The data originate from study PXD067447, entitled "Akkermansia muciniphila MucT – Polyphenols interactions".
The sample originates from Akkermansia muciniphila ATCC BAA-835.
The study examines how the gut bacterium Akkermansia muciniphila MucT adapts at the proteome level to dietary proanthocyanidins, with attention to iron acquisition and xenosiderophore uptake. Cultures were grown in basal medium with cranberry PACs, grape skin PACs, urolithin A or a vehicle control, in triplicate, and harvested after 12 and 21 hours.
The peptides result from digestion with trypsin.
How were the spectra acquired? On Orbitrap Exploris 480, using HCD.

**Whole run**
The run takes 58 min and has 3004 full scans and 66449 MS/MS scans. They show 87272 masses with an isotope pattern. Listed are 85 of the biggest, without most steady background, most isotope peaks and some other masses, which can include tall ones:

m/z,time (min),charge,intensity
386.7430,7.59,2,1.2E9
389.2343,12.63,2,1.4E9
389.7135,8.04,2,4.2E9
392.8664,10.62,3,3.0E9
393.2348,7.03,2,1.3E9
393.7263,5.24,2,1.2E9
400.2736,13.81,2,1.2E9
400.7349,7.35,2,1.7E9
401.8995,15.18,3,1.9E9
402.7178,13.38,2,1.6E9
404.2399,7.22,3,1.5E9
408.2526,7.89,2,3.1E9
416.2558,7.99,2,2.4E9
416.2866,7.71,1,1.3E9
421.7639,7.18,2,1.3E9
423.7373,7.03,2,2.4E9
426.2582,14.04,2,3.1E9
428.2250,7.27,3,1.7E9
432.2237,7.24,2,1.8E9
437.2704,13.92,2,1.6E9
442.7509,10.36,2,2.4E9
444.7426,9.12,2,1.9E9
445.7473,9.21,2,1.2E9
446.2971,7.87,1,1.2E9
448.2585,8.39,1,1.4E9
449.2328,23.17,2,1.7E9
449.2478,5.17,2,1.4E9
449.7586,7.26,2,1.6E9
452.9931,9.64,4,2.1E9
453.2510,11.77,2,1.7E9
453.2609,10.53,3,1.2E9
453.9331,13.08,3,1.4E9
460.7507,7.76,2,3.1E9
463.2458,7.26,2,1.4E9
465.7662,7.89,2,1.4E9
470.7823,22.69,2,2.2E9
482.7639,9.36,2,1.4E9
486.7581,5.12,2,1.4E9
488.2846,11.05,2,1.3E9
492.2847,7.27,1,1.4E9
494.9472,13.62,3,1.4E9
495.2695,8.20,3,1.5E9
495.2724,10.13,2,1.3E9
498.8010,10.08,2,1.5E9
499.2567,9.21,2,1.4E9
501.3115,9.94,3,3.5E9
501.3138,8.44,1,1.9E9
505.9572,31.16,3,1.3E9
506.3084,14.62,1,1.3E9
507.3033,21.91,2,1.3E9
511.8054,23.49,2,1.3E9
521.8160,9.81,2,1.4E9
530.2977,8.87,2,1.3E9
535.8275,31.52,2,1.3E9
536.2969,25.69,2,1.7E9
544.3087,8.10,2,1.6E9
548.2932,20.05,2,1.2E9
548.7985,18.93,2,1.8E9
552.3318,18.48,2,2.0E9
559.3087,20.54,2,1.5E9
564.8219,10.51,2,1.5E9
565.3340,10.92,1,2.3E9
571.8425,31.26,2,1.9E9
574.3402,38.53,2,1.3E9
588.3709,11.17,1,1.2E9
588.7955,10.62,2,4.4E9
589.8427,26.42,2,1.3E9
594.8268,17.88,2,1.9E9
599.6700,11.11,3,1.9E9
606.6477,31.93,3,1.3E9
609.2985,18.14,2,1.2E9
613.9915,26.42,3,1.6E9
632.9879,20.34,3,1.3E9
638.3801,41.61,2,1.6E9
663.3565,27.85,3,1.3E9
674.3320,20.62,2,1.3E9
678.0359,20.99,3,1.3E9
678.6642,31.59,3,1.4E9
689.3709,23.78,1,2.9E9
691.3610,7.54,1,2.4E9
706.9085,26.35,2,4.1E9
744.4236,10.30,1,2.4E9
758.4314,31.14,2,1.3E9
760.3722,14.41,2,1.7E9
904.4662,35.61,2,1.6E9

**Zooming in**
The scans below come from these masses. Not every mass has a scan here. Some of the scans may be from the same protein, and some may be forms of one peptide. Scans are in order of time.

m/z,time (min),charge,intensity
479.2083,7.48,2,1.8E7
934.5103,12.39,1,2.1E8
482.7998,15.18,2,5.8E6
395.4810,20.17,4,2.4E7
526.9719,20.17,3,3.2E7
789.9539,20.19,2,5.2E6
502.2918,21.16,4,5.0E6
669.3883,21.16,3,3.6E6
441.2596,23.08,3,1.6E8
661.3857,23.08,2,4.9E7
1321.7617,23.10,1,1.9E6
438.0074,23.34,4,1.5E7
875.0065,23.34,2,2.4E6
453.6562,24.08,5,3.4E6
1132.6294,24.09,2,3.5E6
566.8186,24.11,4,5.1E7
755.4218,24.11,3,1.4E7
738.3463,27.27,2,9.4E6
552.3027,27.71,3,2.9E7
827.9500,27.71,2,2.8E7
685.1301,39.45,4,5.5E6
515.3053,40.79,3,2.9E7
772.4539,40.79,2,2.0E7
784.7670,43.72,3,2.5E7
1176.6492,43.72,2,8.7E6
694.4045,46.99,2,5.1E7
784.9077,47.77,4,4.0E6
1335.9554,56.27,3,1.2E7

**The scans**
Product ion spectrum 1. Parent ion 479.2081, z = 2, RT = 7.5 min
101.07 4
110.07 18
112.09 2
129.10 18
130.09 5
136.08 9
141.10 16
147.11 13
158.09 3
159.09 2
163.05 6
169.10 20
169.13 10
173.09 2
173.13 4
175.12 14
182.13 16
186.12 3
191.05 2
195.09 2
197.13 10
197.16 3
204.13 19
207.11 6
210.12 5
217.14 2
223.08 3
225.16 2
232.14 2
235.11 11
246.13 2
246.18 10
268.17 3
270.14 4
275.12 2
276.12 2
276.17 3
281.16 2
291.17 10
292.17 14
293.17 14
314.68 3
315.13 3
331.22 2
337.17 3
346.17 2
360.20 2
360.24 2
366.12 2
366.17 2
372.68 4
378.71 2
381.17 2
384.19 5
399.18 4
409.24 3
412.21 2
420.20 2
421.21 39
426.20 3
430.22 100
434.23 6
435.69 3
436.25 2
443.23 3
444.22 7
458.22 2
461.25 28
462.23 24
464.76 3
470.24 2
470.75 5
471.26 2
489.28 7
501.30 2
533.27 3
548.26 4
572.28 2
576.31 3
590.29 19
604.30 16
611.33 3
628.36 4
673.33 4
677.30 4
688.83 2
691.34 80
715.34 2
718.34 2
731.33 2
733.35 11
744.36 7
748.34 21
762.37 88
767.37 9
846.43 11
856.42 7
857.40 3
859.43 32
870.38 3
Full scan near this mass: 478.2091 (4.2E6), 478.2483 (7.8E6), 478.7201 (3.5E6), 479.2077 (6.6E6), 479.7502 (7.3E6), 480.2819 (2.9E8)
Top candidate: SCYDEGKR
Match confidence: fairly confident, 90%
Peak labels: y1 175.12, y3 360.24, y4 489.28, y5 604.30, y6 767.37, y6²⁺ 384.19, y7 870.38, y7²⁺ 435.69, b2 191.05, y1-NH3 158.09, y4-H2O 471.26, a2 163.05, R-NH3 immonium 112.09, Y immonium 136.08

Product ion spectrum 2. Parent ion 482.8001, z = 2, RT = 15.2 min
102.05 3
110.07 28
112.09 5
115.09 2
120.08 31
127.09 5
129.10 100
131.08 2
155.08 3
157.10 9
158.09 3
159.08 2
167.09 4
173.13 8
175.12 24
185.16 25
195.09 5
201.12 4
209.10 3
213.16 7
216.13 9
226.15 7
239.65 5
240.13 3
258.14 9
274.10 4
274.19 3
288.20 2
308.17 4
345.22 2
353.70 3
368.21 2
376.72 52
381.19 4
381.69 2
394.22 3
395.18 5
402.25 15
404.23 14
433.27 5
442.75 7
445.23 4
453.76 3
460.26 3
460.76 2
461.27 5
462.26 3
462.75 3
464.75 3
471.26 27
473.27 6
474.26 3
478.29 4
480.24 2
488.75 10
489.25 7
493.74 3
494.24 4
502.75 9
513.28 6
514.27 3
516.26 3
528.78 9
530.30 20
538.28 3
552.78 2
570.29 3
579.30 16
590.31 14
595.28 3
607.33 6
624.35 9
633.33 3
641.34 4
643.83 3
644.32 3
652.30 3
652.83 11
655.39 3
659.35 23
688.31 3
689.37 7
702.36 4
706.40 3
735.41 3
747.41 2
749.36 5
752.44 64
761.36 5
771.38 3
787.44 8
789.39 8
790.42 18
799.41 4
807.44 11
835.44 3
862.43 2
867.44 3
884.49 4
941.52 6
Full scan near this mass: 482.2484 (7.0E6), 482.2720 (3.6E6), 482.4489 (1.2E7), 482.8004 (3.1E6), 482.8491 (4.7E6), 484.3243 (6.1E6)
Top candidate: no peptide assigned
Seems to contain ions of: SKTGDAHLGHVFTDGPKEQGGLR, 5+, precursor 482.25. Ions: y1 175.12, b2 216.13, y2 288.20, y3 345.22, y4 402.25, y5 530.30, y6 659.35, y7 787.44, b9 867.44, y8 884.49, y9 941.52

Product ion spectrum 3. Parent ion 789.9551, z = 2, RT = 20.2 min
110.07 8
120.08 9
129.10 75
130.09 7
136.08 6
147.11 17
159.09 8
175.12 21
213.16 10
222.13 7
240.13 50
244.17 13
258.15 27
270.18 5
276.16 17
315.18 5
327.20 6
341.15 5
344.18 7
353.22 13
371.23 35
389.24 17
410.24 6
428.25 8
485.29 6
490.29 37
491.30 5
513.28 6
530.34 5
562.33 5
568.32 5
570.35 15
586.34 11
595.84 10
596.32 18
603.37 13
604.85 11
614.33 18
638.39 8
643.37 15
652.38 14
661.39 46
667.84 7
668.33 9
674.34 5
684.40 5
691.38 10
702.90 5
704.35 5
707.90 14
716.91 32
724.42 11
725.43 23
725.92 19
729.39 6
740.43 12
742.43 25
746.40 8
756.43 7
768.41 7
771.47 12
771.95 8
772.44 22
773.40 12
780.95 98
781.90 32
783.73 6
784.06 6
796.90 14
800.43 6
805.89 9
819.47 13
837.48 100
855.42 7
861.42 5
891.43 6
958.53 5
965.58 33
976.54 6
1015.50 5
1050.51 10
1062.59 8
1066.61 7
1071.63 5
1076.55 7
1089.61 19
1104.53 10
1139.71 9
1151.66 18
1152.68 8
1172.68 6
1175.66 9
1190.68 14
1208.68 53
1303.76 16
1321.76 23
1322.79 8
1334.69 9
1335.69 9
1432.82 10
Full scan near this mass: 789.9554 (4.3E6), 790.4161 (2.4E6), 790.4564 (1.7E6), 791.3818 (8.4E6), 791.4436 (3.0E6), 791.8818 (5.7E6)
Top candidate: EKLGWKPHITLEK
Match confidence: confident, 99%
Peak labels: y1 147.11, y2 276.16, y3 389.24, y4 490.29, y5 603.37, y6 740.43, y7 837.48, y8 965.58, y9 1151.66, y10 1208.68, y10²⁺ 604.85, y11 1321.76, y11²⁺ 661.39, y12²⁺ 725.43, b2 258.15, b3 371.23, b4 428.25, b5 614.33, b6 742.43, b8 976.54, b9 1089.61, b10 1190.68, b10²⁺ 595.84, b11 1303.76, b11²⁺ 652.38, b12²⁺ 716.91, y1-H2O 129.10, y1-NH3 130.09, y5-NH3 586.34, y7-H2O 819.47, b2-H2O 240.13, b3-H2O 353.22, b4-H2O 410.24, b5-H2O 596.32, b6-H2O 724.42, b8-H2O 958.53, b11-H2O²⁺ 643.37, b12-H2O²⁺ 707.90, parent-H2O²⁺ 780.95, internal WK 315.18, internal PHITL 562.33, internal PHITLE 691.38, H immonium 110.07, W immonium 159.09

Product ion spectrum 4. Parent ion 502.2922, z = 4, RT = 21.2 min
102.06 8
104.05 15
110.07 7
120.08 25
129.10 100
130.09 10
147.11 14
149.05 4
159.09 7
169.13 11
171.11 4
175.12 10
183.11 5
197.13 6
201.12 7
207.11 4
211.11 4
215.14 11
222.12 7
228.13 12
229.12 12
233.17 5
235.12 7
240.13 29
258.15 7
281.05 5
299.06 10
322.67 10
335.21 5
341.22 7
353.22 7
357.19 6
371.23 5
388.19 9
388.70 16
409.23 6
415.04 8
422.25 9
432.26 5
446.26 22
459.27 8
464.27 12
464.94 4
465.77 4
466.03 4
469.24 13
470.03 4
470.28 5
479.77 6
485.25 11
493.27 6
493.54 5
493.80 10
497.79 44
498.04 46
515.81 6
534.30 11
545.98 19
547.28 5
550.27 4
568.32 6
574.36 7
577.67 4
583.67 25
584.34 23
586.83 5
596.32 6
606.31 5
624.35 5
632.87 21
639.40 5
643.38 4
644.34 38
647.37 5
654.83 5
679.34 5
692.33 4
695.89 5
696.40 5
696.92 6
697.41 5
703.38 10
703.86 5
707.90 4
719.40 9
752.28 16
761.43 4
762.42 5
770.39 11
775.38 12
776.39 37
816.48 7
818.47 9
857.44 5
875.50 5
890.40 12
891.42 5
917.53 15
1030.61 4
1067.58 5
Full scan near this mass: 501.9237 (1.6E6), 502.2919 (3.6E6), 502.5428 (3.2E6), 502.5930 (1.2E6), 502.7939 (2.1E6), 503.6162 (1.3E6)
Against scan 3, the neutral mass is about 427.24 Da heavier. Shared peaks include scan 3's b2, b3 and y1. Shifted by that mass, divided by the ion's charge: scan 3's y3 to 816.48 (y7 here), y4 to 917.53 (y8 here), y5 to 1030.61 (y9 here), y10²⁺ to 818.47 (y14²⁺ here).
Top candidate: EKLGWKPHITLEKGLEK
Match confidence: confident, 99%
Peak labels: y1 147.11, y4 446.26, y5 574.36, y7 816.48, y8 917.53, y8²⁺ 459.27, y9 1030.61, y9²⁺ 515.81, y10²⁺ 584.34, y11²⁺ 632.87, y11³⁺ 422.25, y12²⁺ 696.92, y12³⁺ 464.94, y14²⁺ 818.47, y14³⁺ 545.98, y15³⁺ 583.67, y16⁴⁺ 470.03, b2 258.15, b3 371.23, b15³⁺ 577.67, y1-H2O 129.10, y1-NH3 130.09, y11-NH3²⁺ 624.35, b2-H2O 240.13, b3-H2O 353.22, b5-H2O 596.32, b8-H2O²⁺ 479.77, b10-H2O²⁺ 586.83, b11-H2O²⁺ 643.38, b12-H2O²⁺ 707.90, a1 102.06, parent-H2O⁴⁺ 497.79, parent-NH3⁴⁺ 498.04, internal LGW 357.19, H immonium 110.07, W immonium 159.09, y16⁴⁺ iso1 470.28

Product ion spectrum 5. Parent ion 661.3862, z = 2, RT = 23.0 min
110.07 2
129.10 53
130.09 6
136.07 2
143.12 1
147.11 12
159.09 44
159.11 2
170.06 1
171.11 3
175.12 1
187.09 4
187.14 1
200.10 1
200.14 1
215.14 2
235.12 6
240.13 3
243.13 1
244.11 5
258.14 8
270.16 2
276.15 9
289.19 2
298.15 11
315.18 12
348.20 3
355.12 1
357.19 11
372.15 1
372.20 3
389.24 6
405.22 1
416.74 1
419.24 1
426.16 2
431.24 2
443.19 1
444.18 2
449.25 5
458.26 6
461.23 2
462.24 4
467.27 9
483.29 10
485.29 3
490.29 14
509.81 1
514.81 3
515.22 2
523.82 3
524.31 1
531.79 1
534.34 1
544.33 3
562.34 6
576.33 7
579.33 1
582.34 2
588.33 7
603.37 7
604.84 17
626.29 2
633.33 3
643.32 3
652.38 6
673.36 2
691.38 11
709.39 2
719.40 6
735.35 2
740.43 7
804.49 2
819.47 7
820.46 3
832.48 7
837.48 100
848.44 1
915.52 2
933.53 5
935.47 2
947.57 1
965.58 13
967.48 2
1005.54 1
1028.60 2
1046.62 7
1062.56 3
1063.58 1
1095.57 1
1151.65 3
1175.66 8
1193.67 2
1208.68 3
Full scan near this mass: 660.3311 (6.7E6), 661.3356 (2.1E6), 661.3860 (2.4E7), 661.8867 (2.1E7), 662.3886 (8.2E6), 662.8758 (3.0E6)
Against scan 3, this peptide measures about 257.14 Da lighter. Recurring here: scan 3's y4, y5, y6, y7, y8, y9, y10 and y10²⁺. Moved by the same mass: that scan's b4 to 171.11 (b2 here), b5 to 357.19 (b3 here), b6 to 485.29 (b4 here), b8 to 719.40 (b6 here), b9 to 832.48 (b7 here).
Top candidate: LGWKPHITLEK
Match confidence: confident, 99%
Peak labels: y1 147.11, y2 276.15, y3 389.24, y4 490.29, y5 603.37, y6 740.43, y7 837.48, y7²⁺ 419.24, y8 965.58, y8²⁺ 483.29, y9 1151.65, y9²⁺ 576.33, y10 1208.68, y10²⁺ 604.84, b2 171.11, b3 357.19, b4 485.29, b5 582.34, b6 719.40, b7 832.48, b7²⁺ 416.74, b8 933.53, b8²⁺ 467.27, b9 1046.62, b9²⁺ 523.82, b10 1175.66, b10²⁺ 588.33, y1-H2O 129.10, y1-NH3 130.09, y2-H2O 258.14, y7-H2O 819.47, y7-NH3 820.46, y8-H2O 947.57, b8-H2O 915.52, b8-H2O²⁺ 458.26, b9-H2O 1028.60, b9-H2O²⁺ 514.81, b10-H2O²⁺ 579.33, a2 143.12, a7 804.49, parent-H2O²⁺ 652.38, internal IT-CO 187.14, internal IT 215.14, internal PH 235.12, internal LE 243.13, internal GW 244.11, internal WK 315.18, internal PHI 348.20, internal GWK 372.20, internal PHIT 449.25, internal PHITL 562.34, internal PHITLE 691.38, H immonium 110.07, W immonium 159.09

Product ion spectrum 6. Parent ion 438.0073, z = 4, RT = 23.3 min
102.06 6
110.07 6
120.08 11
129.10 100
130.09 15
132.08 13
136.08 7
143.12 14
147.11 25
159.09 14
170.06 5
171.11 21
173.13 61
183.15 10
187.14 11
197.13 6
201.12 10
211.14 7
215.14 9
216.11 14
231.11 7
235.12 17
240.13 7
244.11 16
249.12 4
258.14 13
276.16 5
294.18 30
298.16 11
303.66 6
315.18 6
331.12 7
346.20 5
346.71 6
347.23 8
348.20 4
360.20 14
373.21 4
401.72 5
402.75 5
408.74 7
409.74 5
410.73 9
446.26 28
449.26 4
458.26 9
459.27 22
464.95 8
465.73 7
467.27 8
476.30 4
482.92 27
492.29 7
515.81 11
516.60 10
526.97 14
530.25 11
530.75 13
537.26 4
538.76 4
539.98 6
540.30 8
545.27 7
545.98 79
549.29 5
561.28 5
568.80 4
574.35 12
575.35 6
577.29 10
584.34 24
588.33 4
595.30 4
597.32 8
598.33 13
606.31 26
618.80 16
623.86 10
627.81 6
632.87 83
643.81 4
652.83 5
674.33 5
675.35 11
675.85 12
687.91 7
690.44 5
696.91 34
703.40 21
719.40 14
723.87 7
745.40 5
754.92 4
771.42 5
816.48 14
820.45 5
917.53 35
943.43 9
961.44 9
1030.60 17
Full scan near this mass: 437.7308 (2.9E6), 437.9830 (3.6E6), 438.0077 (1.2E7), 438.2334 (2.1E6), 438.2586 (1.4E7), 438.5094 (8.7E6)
Against scan 4, the neutral mass is about 257.14 Da lighter. The peaks in common include scan 4's y8²⁺, y9, y9²⁺, y10²⁺, y11²⁺, y12²⁺, y12³⁺ and y14³⁺.
Top candidate: LGWKPHITLEKGLEK
Match confidence: confident, 99%
Peak labels: y1 147.11, y4 446.26, y5 574.35, y6 703.40, y7 816.48, y7²⁺ 408.74, y8 917.53, y8²⁺ 459.27, y9 1030.60, y9²⁺ 515.81, y10²⁺ 584.34, y11²⁺ 632.87, y12²⁺ 696.91, y12³⁺ 464.95, y13³⁺ 526.97, y14³⁺ 545.98, y14⁴⁺ 409.74, b2 171.11, b6 719.40, b6²⁺ 360.20, b8²⁺ 467.27, b10²⁺ 588.33, y1-H2O 129.10, y1-NH3 130.09, y2-H2O 258.14, y11-H2O²⁺ 623.86, y12-H2O²⁺ 687.91, b8-H2O²⁺ 458.26, a2 143.12, internal IT-CO 187.14, internal IT-H2O 197.13, internal IT 215.14, internal GW-CO 216.11, internal PH 235.12, internal GW 244.11, internal WK 315.18, internal KPHI 476.30, internal WKPH 549.29, E immonium 102.06, H immonium 110.07, W immonium 159.09

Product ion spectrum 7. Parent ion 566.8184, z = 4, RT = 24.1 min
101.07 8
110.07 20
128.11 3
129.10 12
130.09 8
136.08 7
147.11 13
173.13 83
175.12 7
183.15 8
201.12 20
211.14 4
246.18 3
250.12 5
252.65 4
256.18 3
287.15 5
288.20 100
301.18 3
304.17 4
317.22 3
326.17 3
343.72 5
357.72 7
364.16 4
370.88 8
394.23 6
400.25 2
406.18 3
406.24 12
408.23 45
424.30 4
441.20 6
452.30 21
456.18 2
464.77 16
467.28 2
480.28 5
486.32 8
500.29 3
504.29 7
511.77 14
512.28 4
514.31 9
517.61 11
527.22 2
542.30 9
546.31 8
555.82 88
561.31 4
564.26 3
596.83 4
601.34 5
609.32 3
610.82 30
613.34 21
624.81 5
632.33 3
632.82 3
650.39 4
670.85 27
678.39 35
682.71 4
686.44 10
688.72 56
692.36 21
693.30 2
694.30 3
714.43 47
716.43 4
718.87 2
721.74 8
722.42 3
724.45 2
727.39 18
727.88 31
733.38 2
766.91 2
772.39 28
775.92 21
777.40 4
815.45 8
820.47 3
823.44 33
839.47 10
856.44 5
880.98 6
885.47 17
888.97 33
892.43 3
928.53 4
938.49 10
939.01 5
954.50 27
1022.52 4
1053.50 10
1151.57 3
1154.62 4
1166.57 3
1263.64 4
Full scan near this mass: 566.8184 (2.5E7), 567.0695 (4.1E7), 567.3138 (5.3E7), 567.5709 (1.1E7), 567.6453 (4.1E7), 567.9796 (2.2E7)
Top candidate: TVFRPLPLDDPTQRKPDIR
Match confidence: confident, 99%
Peak labels: y1 175.12, y2 288.20, y4 500.29, y9²⁺ 555.82, y9³⁺ 370.88, y10²⁺ 613.34, y11²⁺ 670.85, y12²⁺ 727.39, y13²⁺ 775.92, y13³⁺ 517.61, y15²⁺ 880.98, y17³⁺ 688.72, y18³⁺ 721.74, b2 201.12, b4 504.29, b4²⁺ 252.65, b5 601.34, b5²⁺ 301.18, b6 714.43, b6²⁺ 357.72, b7²⁺ 406.24, b10 1154.62, y12-NH3²⁺ 718.87, y13-H2O²⁺ 766.91, a2 173.13, a6 686.44, internal PL-CO 183.15, internal PL 211.14, internal FR 304.17, internal PLD 326.17, internal PLDD 441.20, internal FRPL 514.31, Q immonium 101.07
Probably mixed in: RVPVPEHIYEYAVK, 3+, precursor 567.31. Ions: y1 147.11, y2 246.18, b2 256.18, y3 317.22, b4 452.30, y4 480.28, y5 609.32, b6 678.39, y6 772.39, y7 885.47, b8 928.53, y9 1151.57

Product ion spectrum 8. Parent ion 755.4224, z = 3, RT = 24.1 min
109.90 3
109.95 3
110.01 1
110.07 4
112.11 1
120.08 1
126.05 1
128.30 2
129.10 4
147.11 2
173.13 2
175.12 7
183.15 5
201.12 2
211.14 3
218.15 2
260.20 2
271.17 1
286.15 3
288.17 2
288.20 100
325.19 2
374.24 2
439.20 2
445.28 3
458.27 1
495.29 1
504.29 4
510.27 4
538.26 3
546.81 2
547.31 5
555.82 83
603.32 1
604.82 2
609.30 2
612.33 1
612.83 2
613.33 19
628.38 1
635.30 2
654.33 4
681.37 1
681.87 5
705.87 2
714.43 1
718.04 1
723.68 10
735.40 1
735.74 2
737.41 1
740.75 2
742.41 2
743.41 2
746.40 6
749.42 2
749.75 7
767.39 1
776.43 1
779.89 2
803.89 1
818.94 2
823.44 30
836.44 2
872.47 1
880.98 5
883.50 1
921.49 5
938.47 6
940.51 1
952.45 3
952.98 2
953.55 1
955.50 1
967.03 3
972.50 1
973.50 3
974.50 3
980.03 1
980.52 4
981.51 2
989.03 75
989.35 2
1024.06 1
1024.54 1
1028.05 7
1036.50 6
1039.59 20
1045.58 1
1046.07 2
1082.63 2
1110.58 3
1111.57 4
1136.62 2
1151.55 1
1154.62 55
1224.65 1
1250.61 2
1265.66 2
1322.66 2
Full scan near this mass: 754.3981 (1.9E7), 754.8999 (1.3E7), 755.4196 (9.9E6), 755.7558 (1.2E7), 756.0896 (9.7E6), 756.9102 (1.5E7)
The same neutral mass as scan 7, at another charge and at about the same time. Recurring here: scan 7's b4, b6, b10, y1, y2, y9²⁺, y10²⁺ and y15²⁺.
Top candidate: TVFRPLPLDDPTQRKPDIR
Match confidence: fairly confident, 90%
Peak labels: y1 175.12, y2 288.20, y5 628.38, y9²⁺ 555.82, y10²⁺ 613.33, y15²⁺ 880.98, b2 201.12, b4 504.29, b6 714.43, b9 1039.59, b10 1154.62, b14²⁺ 818.94, b17²⁺ 989.03, y2-NH3 271.17, y9-H2O²⁺ 546.81, y9-NH3²⁺ 547.31, y10-NH3²⁺ 604.82, y15-NH3²⁺ 872.47, y17-NH3²⁺ 1024.06, b17-H2O²⁺ 980.03, b17-NH3²⁺ 980.52, a2 173.13, parent-H2O³⁺ 749.42, parent-NH3³⁺ 749.75, internal PL-CO 183.15, internal PL 211.14, F immonium 120.08

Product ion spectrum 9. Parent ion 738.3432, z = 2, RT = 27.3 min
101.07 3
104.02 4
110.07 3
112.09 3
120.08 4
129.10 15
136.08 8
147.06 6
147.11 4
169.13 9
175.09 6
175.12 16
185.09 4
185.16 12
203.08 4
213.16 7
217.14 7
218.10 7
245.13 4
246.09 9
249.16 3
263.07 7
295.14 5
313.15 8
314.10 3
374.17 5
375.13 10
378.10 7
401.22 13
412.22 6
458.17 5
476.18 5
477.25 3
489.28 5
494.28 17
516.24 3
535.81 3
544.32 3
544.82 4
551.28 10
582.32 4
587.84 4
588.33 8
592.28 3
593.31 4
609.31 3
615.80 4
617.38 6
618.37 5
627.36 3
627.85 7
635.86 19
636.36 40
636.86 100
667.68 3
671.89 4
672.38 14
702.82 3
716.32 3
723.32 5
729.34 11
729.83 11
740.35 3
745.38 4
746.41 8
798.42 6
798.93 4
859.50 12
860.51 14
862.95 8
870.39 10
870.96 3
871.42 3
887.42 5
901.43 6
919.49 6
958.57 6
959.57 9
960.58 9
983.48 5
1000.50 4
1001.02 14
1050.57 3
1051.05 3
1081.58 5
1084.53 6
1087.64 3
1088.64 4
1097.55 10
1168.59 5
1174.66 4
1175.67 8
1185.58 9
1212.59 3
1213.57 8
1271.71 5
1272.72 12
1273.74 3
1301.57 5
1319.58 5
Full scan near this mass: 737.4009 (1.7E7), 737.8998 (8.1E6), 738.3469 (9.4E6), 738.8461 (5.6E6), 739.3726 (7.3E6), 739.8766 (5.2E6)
Top candidate: C(pam)AETLFMDYRR
Match confidence: leaning, 70%
Peak labels: y1 175.12, y3 494.28, y4 609.31, y5 740.35, y6 887.42, y7 1000.50, y8²⁺ 551.28, y9²⁺ 615.80, b2 246.09, b3 375.13, b4 476.18, b10 1301.57, y3-NH3 477.25, y4-NH3 592.28, y5-NH3 723.32, y6-NH3 870.39, y7-NH3 983.48, y8-NH3 1084.53, y9-H2O 1212.59, y9-NH3 1213.57, b4-H2O 458.17, a1 147.06, a2 218.10, parent-H2O²⁺ 729.34, parent-NH3²⁺ 729.83, R-NH3 immonium 112.09, F immonium 120.08, Y immonium 136.08

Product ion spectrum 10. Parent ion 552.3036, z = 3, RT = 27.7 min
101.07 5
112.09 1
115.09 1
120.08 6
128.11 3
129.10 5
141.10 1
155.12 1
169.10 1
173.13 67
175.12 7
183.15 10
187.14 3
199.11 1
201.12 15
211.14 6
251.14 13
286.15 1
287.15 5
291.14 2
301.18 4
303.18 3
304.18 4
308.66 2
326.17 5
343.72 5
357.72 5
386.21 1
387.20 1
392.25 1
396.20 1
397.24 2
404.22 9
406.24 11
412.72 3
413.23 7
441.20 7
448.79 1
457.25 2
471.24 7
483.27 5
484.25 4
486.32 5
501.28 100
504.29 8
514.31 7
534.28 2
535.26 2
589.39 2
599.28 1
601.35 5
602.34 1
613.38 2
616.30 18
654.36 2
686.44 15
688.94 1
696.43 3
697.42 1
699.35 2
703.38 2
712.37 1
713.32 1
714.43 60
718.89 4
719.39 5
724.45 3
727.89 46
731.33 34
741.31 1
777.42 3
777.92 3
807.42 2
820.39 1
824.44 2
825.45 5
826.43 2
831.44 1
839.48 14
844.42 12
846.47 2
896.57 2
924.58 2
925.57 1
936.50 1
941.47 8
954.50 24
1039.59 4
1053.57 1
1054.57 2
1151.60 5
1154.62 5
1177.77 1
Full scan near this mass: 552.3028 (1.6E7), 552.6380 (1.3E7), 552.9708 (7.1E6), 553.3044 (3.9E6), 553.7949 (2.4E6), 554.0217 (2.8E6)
Relative to scan 7, the neutral mass is about 609.36 Da lighter. The peaks in common include that scan's b4, b5, b5²⁺, b6, b6²⁺, b7²⁺, b10 and y1. Shifted by that mass, divided by the ion's charge: that scan's y9²⁺ to 251.14 (y4²⁺ here), y10²⁺ to 308.66 (y5²⁺ here), y13²⁺ to 471.24 (y8²⁺ here).
Top candidate: TVFRPLPLDDPTQR
Match confidence: confident, 99%
Peak labels: y1 175.12, y2 303.18, y3 404.22, y4 501.28, y4²⁺ 251.14, y5 616.30, y5²⁺ 308.66, y6 731.33, y7 844.42, y8 941.47, y8²⁺ 471.24, y10 1151.60, y11²⁺ 654.36, y12²⁺ 727.89, y13²⁺ 777.42, b2 201.12, b4 504.29, b5 601.35, b5²⁺ 301.18, b6 714.43, b6²⁺ 357.72, b7²⁺ 406.24, b9 1039.59, b10 1154.62, y2-NH3 286.15, y3-H2O 386.21, y3-NH3 387.20, y4-H2O 483.27, y4-NH3 484.25, y5-NH3 599.28, y6-H2O 713.32, y12-H2O²⁺ 718.89, b7-H2O²⁺ 397.24, a2 173.13, a6 686.44, internal PL-CO 183.15, internal PT 199.11, internal PL 211.14, internal FR 304.18, internal PLD 326.17, internal PLDD 441.20, internal FRPL 514.31, Q immonium 101.07, R-NH3 immonium 112.09, F immonium 120.08, y12-H2O²⁺ iso1 719.39, y13²⁺ iso1 777.92

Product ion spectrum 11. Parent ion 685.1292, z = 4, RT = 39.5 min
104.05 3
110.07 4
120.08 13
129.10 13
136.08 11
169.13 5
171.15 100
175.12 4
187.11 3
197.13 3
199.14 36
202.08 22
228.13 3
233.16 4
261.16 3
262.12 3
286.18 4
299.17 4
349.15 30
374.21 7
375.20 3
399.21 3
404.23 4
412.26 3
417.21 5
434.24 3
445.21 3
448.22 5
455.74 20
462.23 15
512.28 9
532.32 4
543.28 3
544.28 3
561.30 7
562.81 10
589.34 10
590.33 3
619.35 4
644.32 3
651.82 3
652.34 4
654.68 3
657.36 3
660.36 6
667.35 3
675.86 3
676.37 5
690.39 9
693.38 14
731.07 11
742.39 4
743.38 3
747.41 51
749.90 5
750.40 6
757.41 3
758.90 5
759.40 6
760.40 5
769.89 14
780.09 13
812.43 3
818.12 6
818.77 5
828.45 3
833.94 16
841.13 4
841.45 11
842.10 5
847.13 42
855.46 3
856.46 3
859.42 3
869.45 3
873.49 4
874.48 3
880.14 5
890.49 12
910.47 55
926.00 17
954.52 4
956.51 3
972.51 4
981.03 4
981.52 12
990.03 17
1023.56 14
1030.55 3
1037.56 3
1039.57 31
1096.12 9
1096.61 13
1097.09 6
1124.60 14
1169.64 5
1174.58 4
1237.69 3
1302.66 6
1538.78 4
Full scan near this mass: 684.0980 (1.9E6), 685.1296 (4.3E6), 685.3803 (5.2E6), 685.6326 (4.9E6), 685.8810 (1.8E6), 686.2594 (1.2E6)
Top candidate: VVSNFIVQALKGEDITIYGTGKQTR
Match confidence: confident, 99%
Peak labels: y1 175.12, y3 404.23, y4 532.32, y5 589.34, y6 690.39, y7 747.41, y7²⁺ 374.21, y8 910.47, y8²⁺ 455.74, y9 1023.56, y9²⁺ 512.28, y10 1124.60, y10²⁺ 562.81, y11 1237.69, y11²⁺ 619.35, y14 1538.78, y14²⁺ 769.89, y15²⁺ 833.94, y16²⁺ 890.49, y17²⁺ 926.00, y18²⁺ 990.03, y19²⁺ 1039.57, y19³⁺ 693.38, y20³⁺ 731.07, y21²⁺ 1169.64, y21³⁺ 780.09, y22³⁺ 818.12, y23³⁺ 847.13, y24³⁺ 880.14, y24⁴⁺ 660.36, b2 199.14, b3 286.18, y18-H2O²⁺ 981.03, y18-NH3²⁺ 981.52, b14-NH3²⁺ 742.39, a2 171.15, internal VS 187.11, internal SN 202.08, internal VQ 228.13, internal FI-CO 233.16, internal FI 261.16, internal NF 262.12, internal VQA 299.17, internal SNF 349.15, internal NFI 375.20, internal IVQA 412.26, internal VSNF 448.22, internal SNFI 462.23, F immonium 120.08, Y immonium 136.08

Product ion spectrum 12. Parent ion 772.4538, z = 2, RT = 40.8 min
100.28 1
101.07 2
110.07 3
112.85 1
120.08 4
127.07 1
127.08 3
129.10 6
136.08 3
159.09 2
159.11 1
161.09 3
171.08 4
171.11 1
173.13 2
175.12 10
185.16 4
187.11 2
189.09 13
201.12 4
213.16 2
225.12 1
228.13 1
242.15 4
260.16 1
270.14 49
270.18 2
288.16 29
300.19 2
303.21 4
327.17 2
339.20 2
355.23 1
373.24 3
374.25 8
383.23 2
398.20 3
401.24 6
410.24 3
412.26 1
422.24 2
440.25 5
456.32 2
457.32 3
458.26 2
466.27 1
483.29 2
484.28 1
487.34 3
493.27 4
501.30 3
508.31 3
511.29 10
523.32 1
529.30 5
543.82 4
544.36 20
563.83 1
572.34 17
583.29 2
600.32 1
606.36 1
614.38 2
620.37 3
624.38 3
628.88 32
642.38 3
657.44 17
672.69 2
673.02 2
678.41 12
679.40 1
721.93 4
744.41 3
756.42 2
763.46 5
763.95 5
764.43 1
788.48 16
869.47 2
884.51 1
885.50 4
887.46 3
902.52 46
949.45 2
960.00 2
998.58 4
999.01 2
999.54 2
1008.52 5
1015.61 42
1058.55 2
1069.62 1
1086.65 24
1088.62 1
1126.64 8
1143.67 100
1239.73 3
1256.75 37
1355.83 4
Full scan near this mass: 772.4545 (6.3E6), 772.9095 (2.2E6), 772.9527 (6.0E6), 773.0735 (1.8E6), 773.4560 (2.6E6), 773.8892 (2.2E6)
Top candidate: TSVLGALNMLGLAKR
Match confidence: confident, 99%
Peak labels: y1 175.12, y2 303.21, y3 374.25, y4 487.34, y5 544.36, y6 657.44, y7 788.48, y8 902.52, y9 1015.61, y9²⁺ 508.31, y10 1086.65, y10²⁺ 543.82, y11 1143.67, y11²⁺ 572.34, y12 1256.75, y12²⁺ 628.88, y13 1355.83, y13²⁺ 678.41, y14²⁺ 721.93, b2 189.09, b3 288.16, b4 401.24, b5 458.26, b6 529.30, b7 642.38, b8 756.42, b9 887.46, y8-NH3 885.50, y9-NH3 998.58, y10-NH3 1069.62, y11-NH3 1126.64, y11-NH3²⁺ 563.83, y12-NH3 1239.73, y12-NH3²⁺ 620.37, b2-H2O 171.08, b3-H2O 270.14, b4-H2O 383.23, b5-H2O 440.25, b6-H2O 511.29, b7-H2O 624.38, a2 161.09, a3 260.16, a4 373.24, a6 501.30, parent-NH3²⁺ 763.95, internal SV-CO 159.11, internal LG 171.11, internal VL-CO 185.16, internal SV 187.11, internal VL 213.16, internal LN 228.13, internal LGA 242.15, internal SVL 300.19, internal LGAL 355.23

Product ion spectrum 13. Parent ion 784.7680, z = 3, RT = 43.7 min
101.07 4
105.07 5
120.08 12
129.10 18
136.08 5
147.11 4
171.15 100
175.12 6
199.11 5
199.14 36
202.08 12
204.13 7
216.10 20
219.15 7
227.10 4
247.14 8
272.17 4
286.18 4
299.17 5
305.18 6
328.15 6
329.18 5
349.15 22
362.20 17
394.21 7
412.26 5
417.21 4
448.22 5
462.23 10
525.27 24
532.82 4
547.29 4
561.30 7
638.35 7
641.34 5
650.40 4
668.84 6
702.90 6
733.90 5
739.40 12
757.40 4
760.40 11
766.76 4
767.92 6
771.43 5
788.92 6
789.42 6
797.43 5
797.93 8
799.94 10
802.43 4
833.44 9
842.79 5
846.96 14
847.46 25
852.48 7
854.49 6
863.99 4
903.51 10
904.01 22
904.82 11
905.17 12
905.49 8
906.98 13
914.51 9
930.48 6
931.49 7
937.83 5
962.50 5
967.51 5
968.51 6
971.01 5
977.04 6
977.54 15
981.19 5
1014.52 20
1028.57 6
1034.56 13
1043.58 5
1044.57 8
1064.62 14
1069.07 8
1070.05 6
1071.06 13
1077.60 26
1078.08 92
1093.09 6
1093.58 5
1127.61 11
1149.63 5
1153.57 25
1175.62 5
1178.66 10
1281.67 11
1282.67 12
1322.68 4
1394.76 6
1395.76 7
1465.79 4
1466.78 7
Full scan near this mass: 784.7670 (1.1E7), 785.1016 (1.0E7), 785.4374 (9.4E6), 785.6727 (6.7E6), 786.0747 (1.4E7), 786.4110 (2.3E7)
Relative to scan 11, this peptide measures about 385.21 Da lighter. Shared peaks include scan 11's b2 and b3. Shifted by that mass: scan 11's y4 to 147.11 (y1 here), y5 to 204.13 (y2 here), y6 to 305.18 (y3 here), y7 to 362.20 (y4 here), y8 to 525.27 (y5 here).
Top candidate: VVSNFIVQALKGEDITIYGTGK
Match confidence: confident, 99%
Peak labels: y1 147.11, y2 204.13, y3 305.18, y4 362.20, y5 525.27, y6 638.35, y7 739.40, y8 852.48, y9 967.51, y11 1153.57, y12 1281.67, y12²⁺ 641.34, y13 1394.76, y14 1465.79, y15²⁺ 797.43, y16²⁺ 846.96, y17²⁺ 903.51, y18²⁺ 977.04, b2 199.14, b3 286.18, b5 547.29, b17²⁺ 914.51, y1-H2O 129.10, y15-NH3²⁺ 788.92, y18-NH3²⁺ 968.51, y20-NH3²⁺ 1069.07, a2 171.15, internal GTG 216.10, internal VQA 299.17, internal SNF 349.15, internal IVQA 412.26, internal VSNF 448.22, internal SNFI 462.23, Q immonium 101.07, F immonium 120.08, Y immonium 136.08, y15-NH3²⁺ iso1 789.42, y15²⁺ iso1 797.93, y16²⁺ iso1 847.46, y12 iso1 1282.67, y13 iso1 1395.76, y14 iso1 1466.78

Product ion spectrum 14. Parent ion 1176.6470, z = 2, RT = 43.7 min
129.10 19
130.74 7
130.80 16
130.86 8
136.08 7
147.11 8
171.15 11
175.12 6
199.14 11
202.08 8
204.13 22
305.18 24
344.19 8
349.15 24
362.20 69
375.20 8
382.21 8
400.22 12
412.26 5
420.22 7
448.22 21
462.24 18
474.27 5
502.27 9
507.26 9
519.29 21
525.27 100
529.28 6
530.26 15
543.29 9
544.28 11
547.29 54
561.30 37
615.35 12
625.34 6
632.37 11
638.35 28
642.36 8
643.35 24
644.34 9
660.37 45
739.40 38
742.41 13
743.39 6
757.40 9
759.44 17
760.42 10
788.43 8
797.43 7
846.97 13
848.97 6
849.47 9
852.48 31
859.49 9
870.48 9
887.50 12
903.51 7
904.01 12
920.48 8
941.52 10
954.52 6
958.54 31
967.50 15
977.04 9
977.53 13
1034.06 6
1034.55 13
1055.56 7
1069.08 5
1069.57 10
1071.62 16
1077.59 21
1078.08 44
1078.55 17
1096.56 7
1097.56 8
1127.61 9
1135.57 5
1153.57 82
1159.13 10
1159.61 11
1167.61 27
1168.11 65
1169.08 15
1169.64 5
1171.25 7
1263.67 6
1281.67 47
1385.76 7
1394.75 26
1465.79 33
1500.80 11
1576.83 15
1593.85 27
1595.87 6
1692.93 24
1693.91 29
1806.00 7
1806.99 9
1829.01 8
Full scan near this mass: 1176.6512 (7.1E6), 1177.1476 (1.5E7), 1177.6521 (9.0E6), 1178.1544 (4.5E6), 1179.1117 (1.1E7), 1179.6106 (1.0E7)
Same neutral mass as scan 13, at another charge and at about the same time. Shared peaks include scan 13's y11, y12, y13, y14, y15²⁺, y16²⁺, y17²⁺ and y18²⁺.
Top candidate: VVSNFIVQALKGEDITIYGTGK
Match confidence: confident, 99%
Peak labels: y1 147.11, y2 204.13, y3 305.18, y4 362.20, y5 525.27, y6 638.35, y7 739.40, y8 852.48, y9 967.50, y10 1096.56, y11 1153.57, y12 1281.67, y13 1394.75, y14 1465.79, y15 1593.85, y15²⁺ 797.43, y16 1692.93, y16²⁺ 846.97, y17 1806.00, y17²⁺ 903.51, y18²⁺ 977.04, y19²⁺ 1034.06, y20²⁺ 1077.59, b2 199.14, b4 400.22, b5 547.29, b6 660.37, b7 759.44, b8 887.50, b9 958.54, b10 1071.62, b14 1500.80, y1-H2O 129.10, y4-H2O 344.19, y5-H2O 507.26, y11-H2O 1135.57, y12-H2O 1263.67, y15-NH3 1576.83, y15-H2O²⁺ 788.43, b4-H2O 382.21, b5-H2O 529.28, b5-NH3 530.26, b6-H2O 642.36, b6-NH3 643.35, b7-NH3 742.41, b8-NH3 870.48, b15-H2O 1595.87, b16-H2O²⁺ 848.97, a2 171.15, a5 519.29, a6 632.37, internal SN 202.08, internal SNF 349.15, internal NFI 375.20, internal IVQA 412.26, internal VSNF 448.22, internal SNFI 462.24, internal NFIV 474.27, Y immonium 136.08, b16-H2O²⁺ iso1 849.47, y17²⁺ iso1 904.01, y10 iso1 1097.56

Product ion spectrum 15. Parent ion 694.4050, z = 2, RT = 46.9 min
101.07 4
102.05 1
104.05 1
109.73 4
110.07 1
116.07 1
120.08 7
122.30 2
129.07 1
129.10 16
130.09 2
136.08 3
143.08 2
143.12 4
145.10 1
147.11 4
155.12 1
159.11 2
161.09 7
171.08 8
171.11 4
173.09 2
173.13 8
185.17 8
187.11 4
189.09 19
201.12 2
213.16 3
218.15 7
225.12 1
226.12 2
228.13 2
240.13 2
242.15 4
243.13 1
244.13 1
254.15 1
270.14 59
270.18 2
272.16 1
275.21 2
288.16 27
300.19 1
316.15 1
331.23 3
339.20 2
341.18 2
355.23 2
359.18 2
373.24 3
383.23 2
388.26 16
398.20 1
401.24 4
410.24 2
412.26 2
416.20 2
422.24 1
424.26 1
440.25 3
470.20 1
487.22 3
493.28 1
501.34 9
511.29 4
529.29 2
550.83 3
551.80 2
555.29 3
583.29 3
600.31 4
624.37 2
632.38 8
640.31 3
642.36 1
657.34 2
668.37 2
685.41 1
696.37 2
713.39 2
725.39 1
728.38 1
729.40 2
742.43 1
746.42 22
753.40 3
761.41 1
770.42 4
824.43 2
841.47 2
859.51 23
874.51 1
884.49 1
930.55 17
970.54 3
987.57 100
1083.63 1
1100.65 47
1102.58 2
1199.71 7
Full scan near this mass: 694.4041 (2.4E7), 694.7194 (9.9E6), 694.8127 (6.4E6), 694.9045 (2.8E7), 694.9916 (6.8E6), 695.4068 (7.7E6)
Relative to scan 12, this peptide measures about 156.10 Da lighter. Shared peaks include scan 12's b2, b3 and b4. Shifted by that mass: scan 12's y2 to 147.11 (y1 here), y3 to 218.15 (y2 here), y4 to 331.23 (y3 here), y5 to 388.26 (y4 here), y7 to 632.38 (y6 here).
Top candidate: TSVLGALNMLGLAK
Match confidence: confident, 99%
Peak labels: y1 147.11, y2 218.15, y3 331.23, y4 388.26, y6 632.38, y7 746.42, y8 859.51, y9 930.55, y10 987.57, y11 1100.65, y11²⁺ 550.83, y12 1199.71, b2 189.09, b3 288.16, b4 401.24, y1-H2O 129.10, y1-NH3 130.09, y2-NH3 201.12, y7-NH3 729.40, y10-NH3 970.54, y11-NH3 1083.63, b2-H2O 171.08, b3-H2O 270.14, b4-H2O 383.23, b5-H2O 440.25, b6-H2O 511.29, b7-H2O 624.37, a2 161.09, a4 373.24, internal GA-CO 101.07, internal GA 129.07, internal LG-CO 143.12, internal SV-CO 159.11, internal LG 171.11, internal VL-CO 185.17, internal SV 187.11, internal VL 213.16, internal LN 228.13, internal LGA 242.15, internal SVL 300.19, internal LGAL 355.23, internal LNM 359.18, M immonium 104.05

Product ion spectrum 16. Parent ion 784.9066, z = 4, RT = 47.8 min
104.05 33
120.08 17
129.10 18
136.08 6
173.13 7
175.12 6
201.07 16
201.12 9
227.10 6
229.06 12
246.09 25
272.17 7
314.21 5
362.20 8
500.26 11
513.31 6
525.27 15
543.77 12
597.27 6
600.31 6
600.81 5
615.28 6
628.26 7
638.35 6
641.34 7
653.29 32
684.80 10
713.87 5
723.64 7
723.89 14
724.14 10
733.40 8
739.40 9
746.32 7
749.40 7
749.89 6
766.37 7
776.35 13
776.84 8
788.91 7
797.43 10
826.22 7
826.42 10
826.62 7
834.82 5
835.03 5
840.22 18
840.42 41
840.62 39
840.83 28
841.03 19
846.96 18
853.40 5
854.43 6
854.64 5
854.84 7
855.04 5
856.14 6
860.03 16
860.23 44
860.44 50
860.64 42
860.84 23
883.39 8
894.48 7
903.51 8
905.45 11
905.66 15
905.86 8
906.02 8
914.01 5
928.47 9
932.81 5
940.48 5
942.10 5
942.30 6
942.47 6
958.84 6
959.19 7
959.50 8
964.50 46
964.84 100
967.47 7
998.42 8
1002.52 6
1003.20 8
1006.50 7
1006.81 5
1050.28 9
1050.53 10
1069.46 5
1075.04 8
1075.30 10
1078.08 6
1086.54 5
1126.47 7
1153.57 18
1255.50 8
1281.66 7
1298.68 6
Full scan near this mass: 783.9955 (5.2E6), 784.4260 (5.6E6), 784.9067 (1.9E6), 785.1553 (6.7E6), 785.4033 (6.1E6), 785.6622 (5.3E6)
Compared with scan 13, this peptide measures about 784.32 Da heavier. Recurring here: that scan's y6, y7, y11, y12, y12²⁺, y15²⁺, y16²⁺ and y17²⁺.
Top candidate: MNPNDGRVVSNFIVQALKGEDITIYGTGK
Match confidence: fairly confident, 90%
Peak labels: y4 362.20, y5 525.27, y6 638.35, y7 739.40, y11 1153.57, y12 1281.66, y12²⁺ 641.34, y14²⁺ 733.40, y15²⁺ 797.43, y16²⁺ 846.96, y17²⁺ 903.51, y27³⁺ 964.50, y27⁴⁺ 723.64, y28³⁺ 1002.52, b2 246.09, b17²⁺ 928.47, y1-H2O 129.10, y15-NH3²⁺ 788.91, y17-H2O²⁺ 894.48, b2-NH3 229.06, M immonium 104.05, F immonium 120.08, Y immonium 136.08, y27⁴⁺ iso1 723.89, y27⁴⁺ iso2 724.14, y27³⁺ iso1 964.84

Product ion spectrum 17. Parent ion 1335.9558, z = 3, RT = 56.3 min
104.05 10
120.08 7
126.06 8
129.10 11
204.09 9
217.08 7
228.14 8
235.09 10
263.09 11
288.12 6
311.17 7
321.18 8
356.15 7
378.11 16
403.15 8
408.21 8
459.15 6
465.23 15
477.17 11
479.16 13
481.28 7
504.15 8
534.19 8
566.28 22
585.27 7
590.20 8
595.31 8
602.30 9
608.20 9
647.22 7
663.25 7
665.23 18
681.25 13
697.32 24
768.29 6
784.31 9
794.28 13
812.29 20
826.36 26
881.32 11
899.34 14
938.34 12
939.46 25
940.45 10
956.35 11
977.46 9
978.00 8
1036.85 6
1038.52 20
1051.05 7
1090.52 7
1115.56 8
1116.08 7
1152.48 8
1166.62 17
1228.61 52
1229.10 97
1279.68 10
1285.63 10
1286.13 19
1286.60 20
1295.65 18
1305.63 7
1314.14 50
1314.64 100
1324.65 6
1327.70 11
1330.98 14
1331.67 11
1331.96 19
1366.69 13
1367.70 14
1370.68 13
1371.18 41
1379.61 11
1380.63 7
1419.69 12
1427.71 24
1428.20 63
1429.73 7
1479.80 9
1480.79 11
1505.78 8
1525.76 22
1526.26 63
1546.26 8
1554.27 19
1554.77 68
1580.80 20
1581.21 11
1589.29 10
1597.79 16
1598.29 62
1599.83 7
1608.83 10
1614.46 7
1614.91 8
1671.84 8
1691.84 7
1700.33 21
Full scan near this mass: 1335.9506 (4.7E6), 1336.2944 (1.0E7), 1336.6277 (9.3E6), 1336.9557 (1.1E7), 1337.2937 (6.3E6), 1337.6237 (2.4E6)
Top candidate: MMDTEGFSGPVNLGNPEEFTMLELAEKVIEMTGSSSK
Match confidence: confident, 99%
Peak labels: y3 321.18, y4 408.21, y5 465.23, y6 566.28, y7 697.32, y8 826.36, y9 939.46, y10 1038.52, y11 1166.62, y12 1295.65, y13 1366.69, y14 1479.80, y15 1608.83, y19²⁺ 1051.05, y20²⁺ 1115.56, y22²⁺ 1228.61, y23²⁺ 1285.63, y24²⁺ 1314.14, y25²⁺ 1370.68, y26²⁺ 1427.71, y28²⁺ 1525.76, y29²⁺ 1554.27, y30²⁺ 1597.79, b2 263.09, b3 378.11, b4 479.16, b5 608.20, b6 665.23, b7 812.29, b8 899.34, b9 956.35, b11 1152.48, b13 1379.61, y1-H2O 129.10, y24-NH3²⁺ 1305.63, y30-NH3²⁺ 1589.29, b5-H2O 590.20, b6-H2O 647.22, b7-H2O 794.28, b8-H2O 881.32, b9-H2O 938.34, a2 235.09, a7 784.31, internal DT 217.08, internal NL 228.14, internal TEG 288.12, internal PVN 311.17, internal PEE 356.15, internal DTEG 403.15, internal MDTE 477.17, internal PVNLG 481.28, M immonium 104.05, F immonium 120.08, y22²⁺ iso1 1229.10, y23²⁺ iso1 1286.13, y24²⁺ iso1 1314.64, y13 iso1 1367.70, y25²⁺ iso1 1371.18, y26²⁺ iso1 1428.20, y14 iso1 1480.79, y28²⁺ iso1 1526.26, y29²⁺ iso1 1554.77

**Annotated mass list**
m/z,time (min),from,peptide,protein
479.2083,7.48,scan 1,SCYDEGKR,UDP-glucuronate decarboxylase (B2UMI8)
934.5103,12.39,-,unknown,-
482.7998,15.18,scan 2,unknown,-
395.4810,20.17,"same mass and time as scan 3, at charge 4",EKLGWKPHITLEK,UDP-glucuronate decarboxylase (B2UMI8)
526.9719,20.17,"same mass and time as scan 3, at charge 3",EKLGWKPHITLEK,UDP-glucuronate decarboxylase (B2UMI8)
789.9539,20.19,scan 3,EKLGWKPHITLEK,UDP-glucuronate decarboxylase (B2UMI8)
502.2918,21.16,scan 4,EKLGWKPHITLEKGLEK,UDP-glucuronate decarboxylase (B2UMI8)
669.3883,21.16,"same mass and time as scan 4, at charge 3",EKLGWKPHITLEKGLEK,UDP-glucuronate decarboxylase (B2UMI8)
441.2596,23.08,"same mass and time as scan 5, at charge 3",LGWKPHITLEK,UDP-glucuronate decarboxylase (B2UMI8)
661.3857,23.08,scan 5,LGWKPHITLEK,UDP-glucuronate decarboxylase (B2UMI8)
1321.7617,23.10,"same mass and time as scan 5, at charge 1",LGWKPHITLEK,UDP-glucuronate decarboxylase (B2UMI8)
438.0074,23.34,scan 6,LGWKPHITLEKGLEK,UDP-glucuronate decarboxylase (B2UMI8)
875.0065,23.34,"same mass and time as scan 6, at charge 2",LGWKPHITLEKGLEK,UDP-glucuronate decarboxylase (B2UMI8)
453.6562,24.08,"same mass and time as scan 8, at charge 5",TVFRPLPLDDPTQRKPDIR,UDP-glucuronate decarboxylase (B2UMI8)
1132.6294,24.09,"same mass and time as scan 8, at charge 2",TVFRPLPLDDPTQRKPDIR,UDP-glucuronate decarboxylase (B2UMI8)
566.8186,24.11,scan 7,TVFRPLPLDDPTQRKPDIR,UDP-glucuronate decarboxylase (B2UMI8)
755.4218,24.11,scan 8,TVFRPLPLDDPTQRKPDIR,UDP-glucuronate decarboxylase (B2UMI8)
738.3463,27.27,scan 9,C(pam)AETLFMDYRR (uncertain),"UDP-glucuronate decarboxylase (B2UMI8), if the peptide is right"
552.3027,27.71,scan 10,TVFRPLPLDDPTQR,UDP-glucuronate decarboxylase (B2UMI8)
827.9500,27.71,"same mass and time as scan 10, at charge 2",TVFRPLPLDDPTQR,UDP-glucuronate decarboxylase (B2UMI8)
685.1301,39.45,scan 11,VVSNFIVQALKGEDITIYGTGKQTR,UDP-glucuronate decarboxylase (B2UMI8)
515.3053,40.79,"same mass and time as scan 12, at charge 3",TSVLGALNMLGLAKR,UDP-glucuronate decarboxylase (B2UMI8)
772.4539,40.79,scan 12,TSVLGALNMLGLAKR,UDP-glucuronate decarboxylase (B2UMI8)
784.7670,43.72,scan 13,VVSNFIVQALKGEDITIYGTGK,UDP-glucuronate decarboxylase (B2UMI8)
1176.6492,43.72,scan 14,VVSNFIVQALKGEDITIYGTGK,UDP-glucuronate decarboxylase (B2UMI8)
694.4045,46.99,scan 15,TSVLGALNMLGLAK,UDP-glucuronate decarboxylase (B2UMI8)
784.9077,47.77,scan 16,MNPNDGRVVSNFIVQALKGEDITIYGTGK,UDP-glucuronate decarboxylase (B2UMI8)
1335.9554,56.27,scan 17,MMDTEGFSGPVNLGNPEEFTMLELAEKVIEMTGSSSK,UDP-glucuronate decarboxylase (B2UMI8)

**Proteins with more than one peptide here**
- Scans 1, 3, 4, 5, 6, 7, 8, 10, 11, 12, 13, 14, 15, 16 and 17: 13 peptides of UDP-glucuronate decarboxylase (Amuc_1726, B2UMI8). These scans cover residues 92-106, 143-150, 180-211, 226-281 and 285-301 of its 310 residues. Scan 9 may belong here too.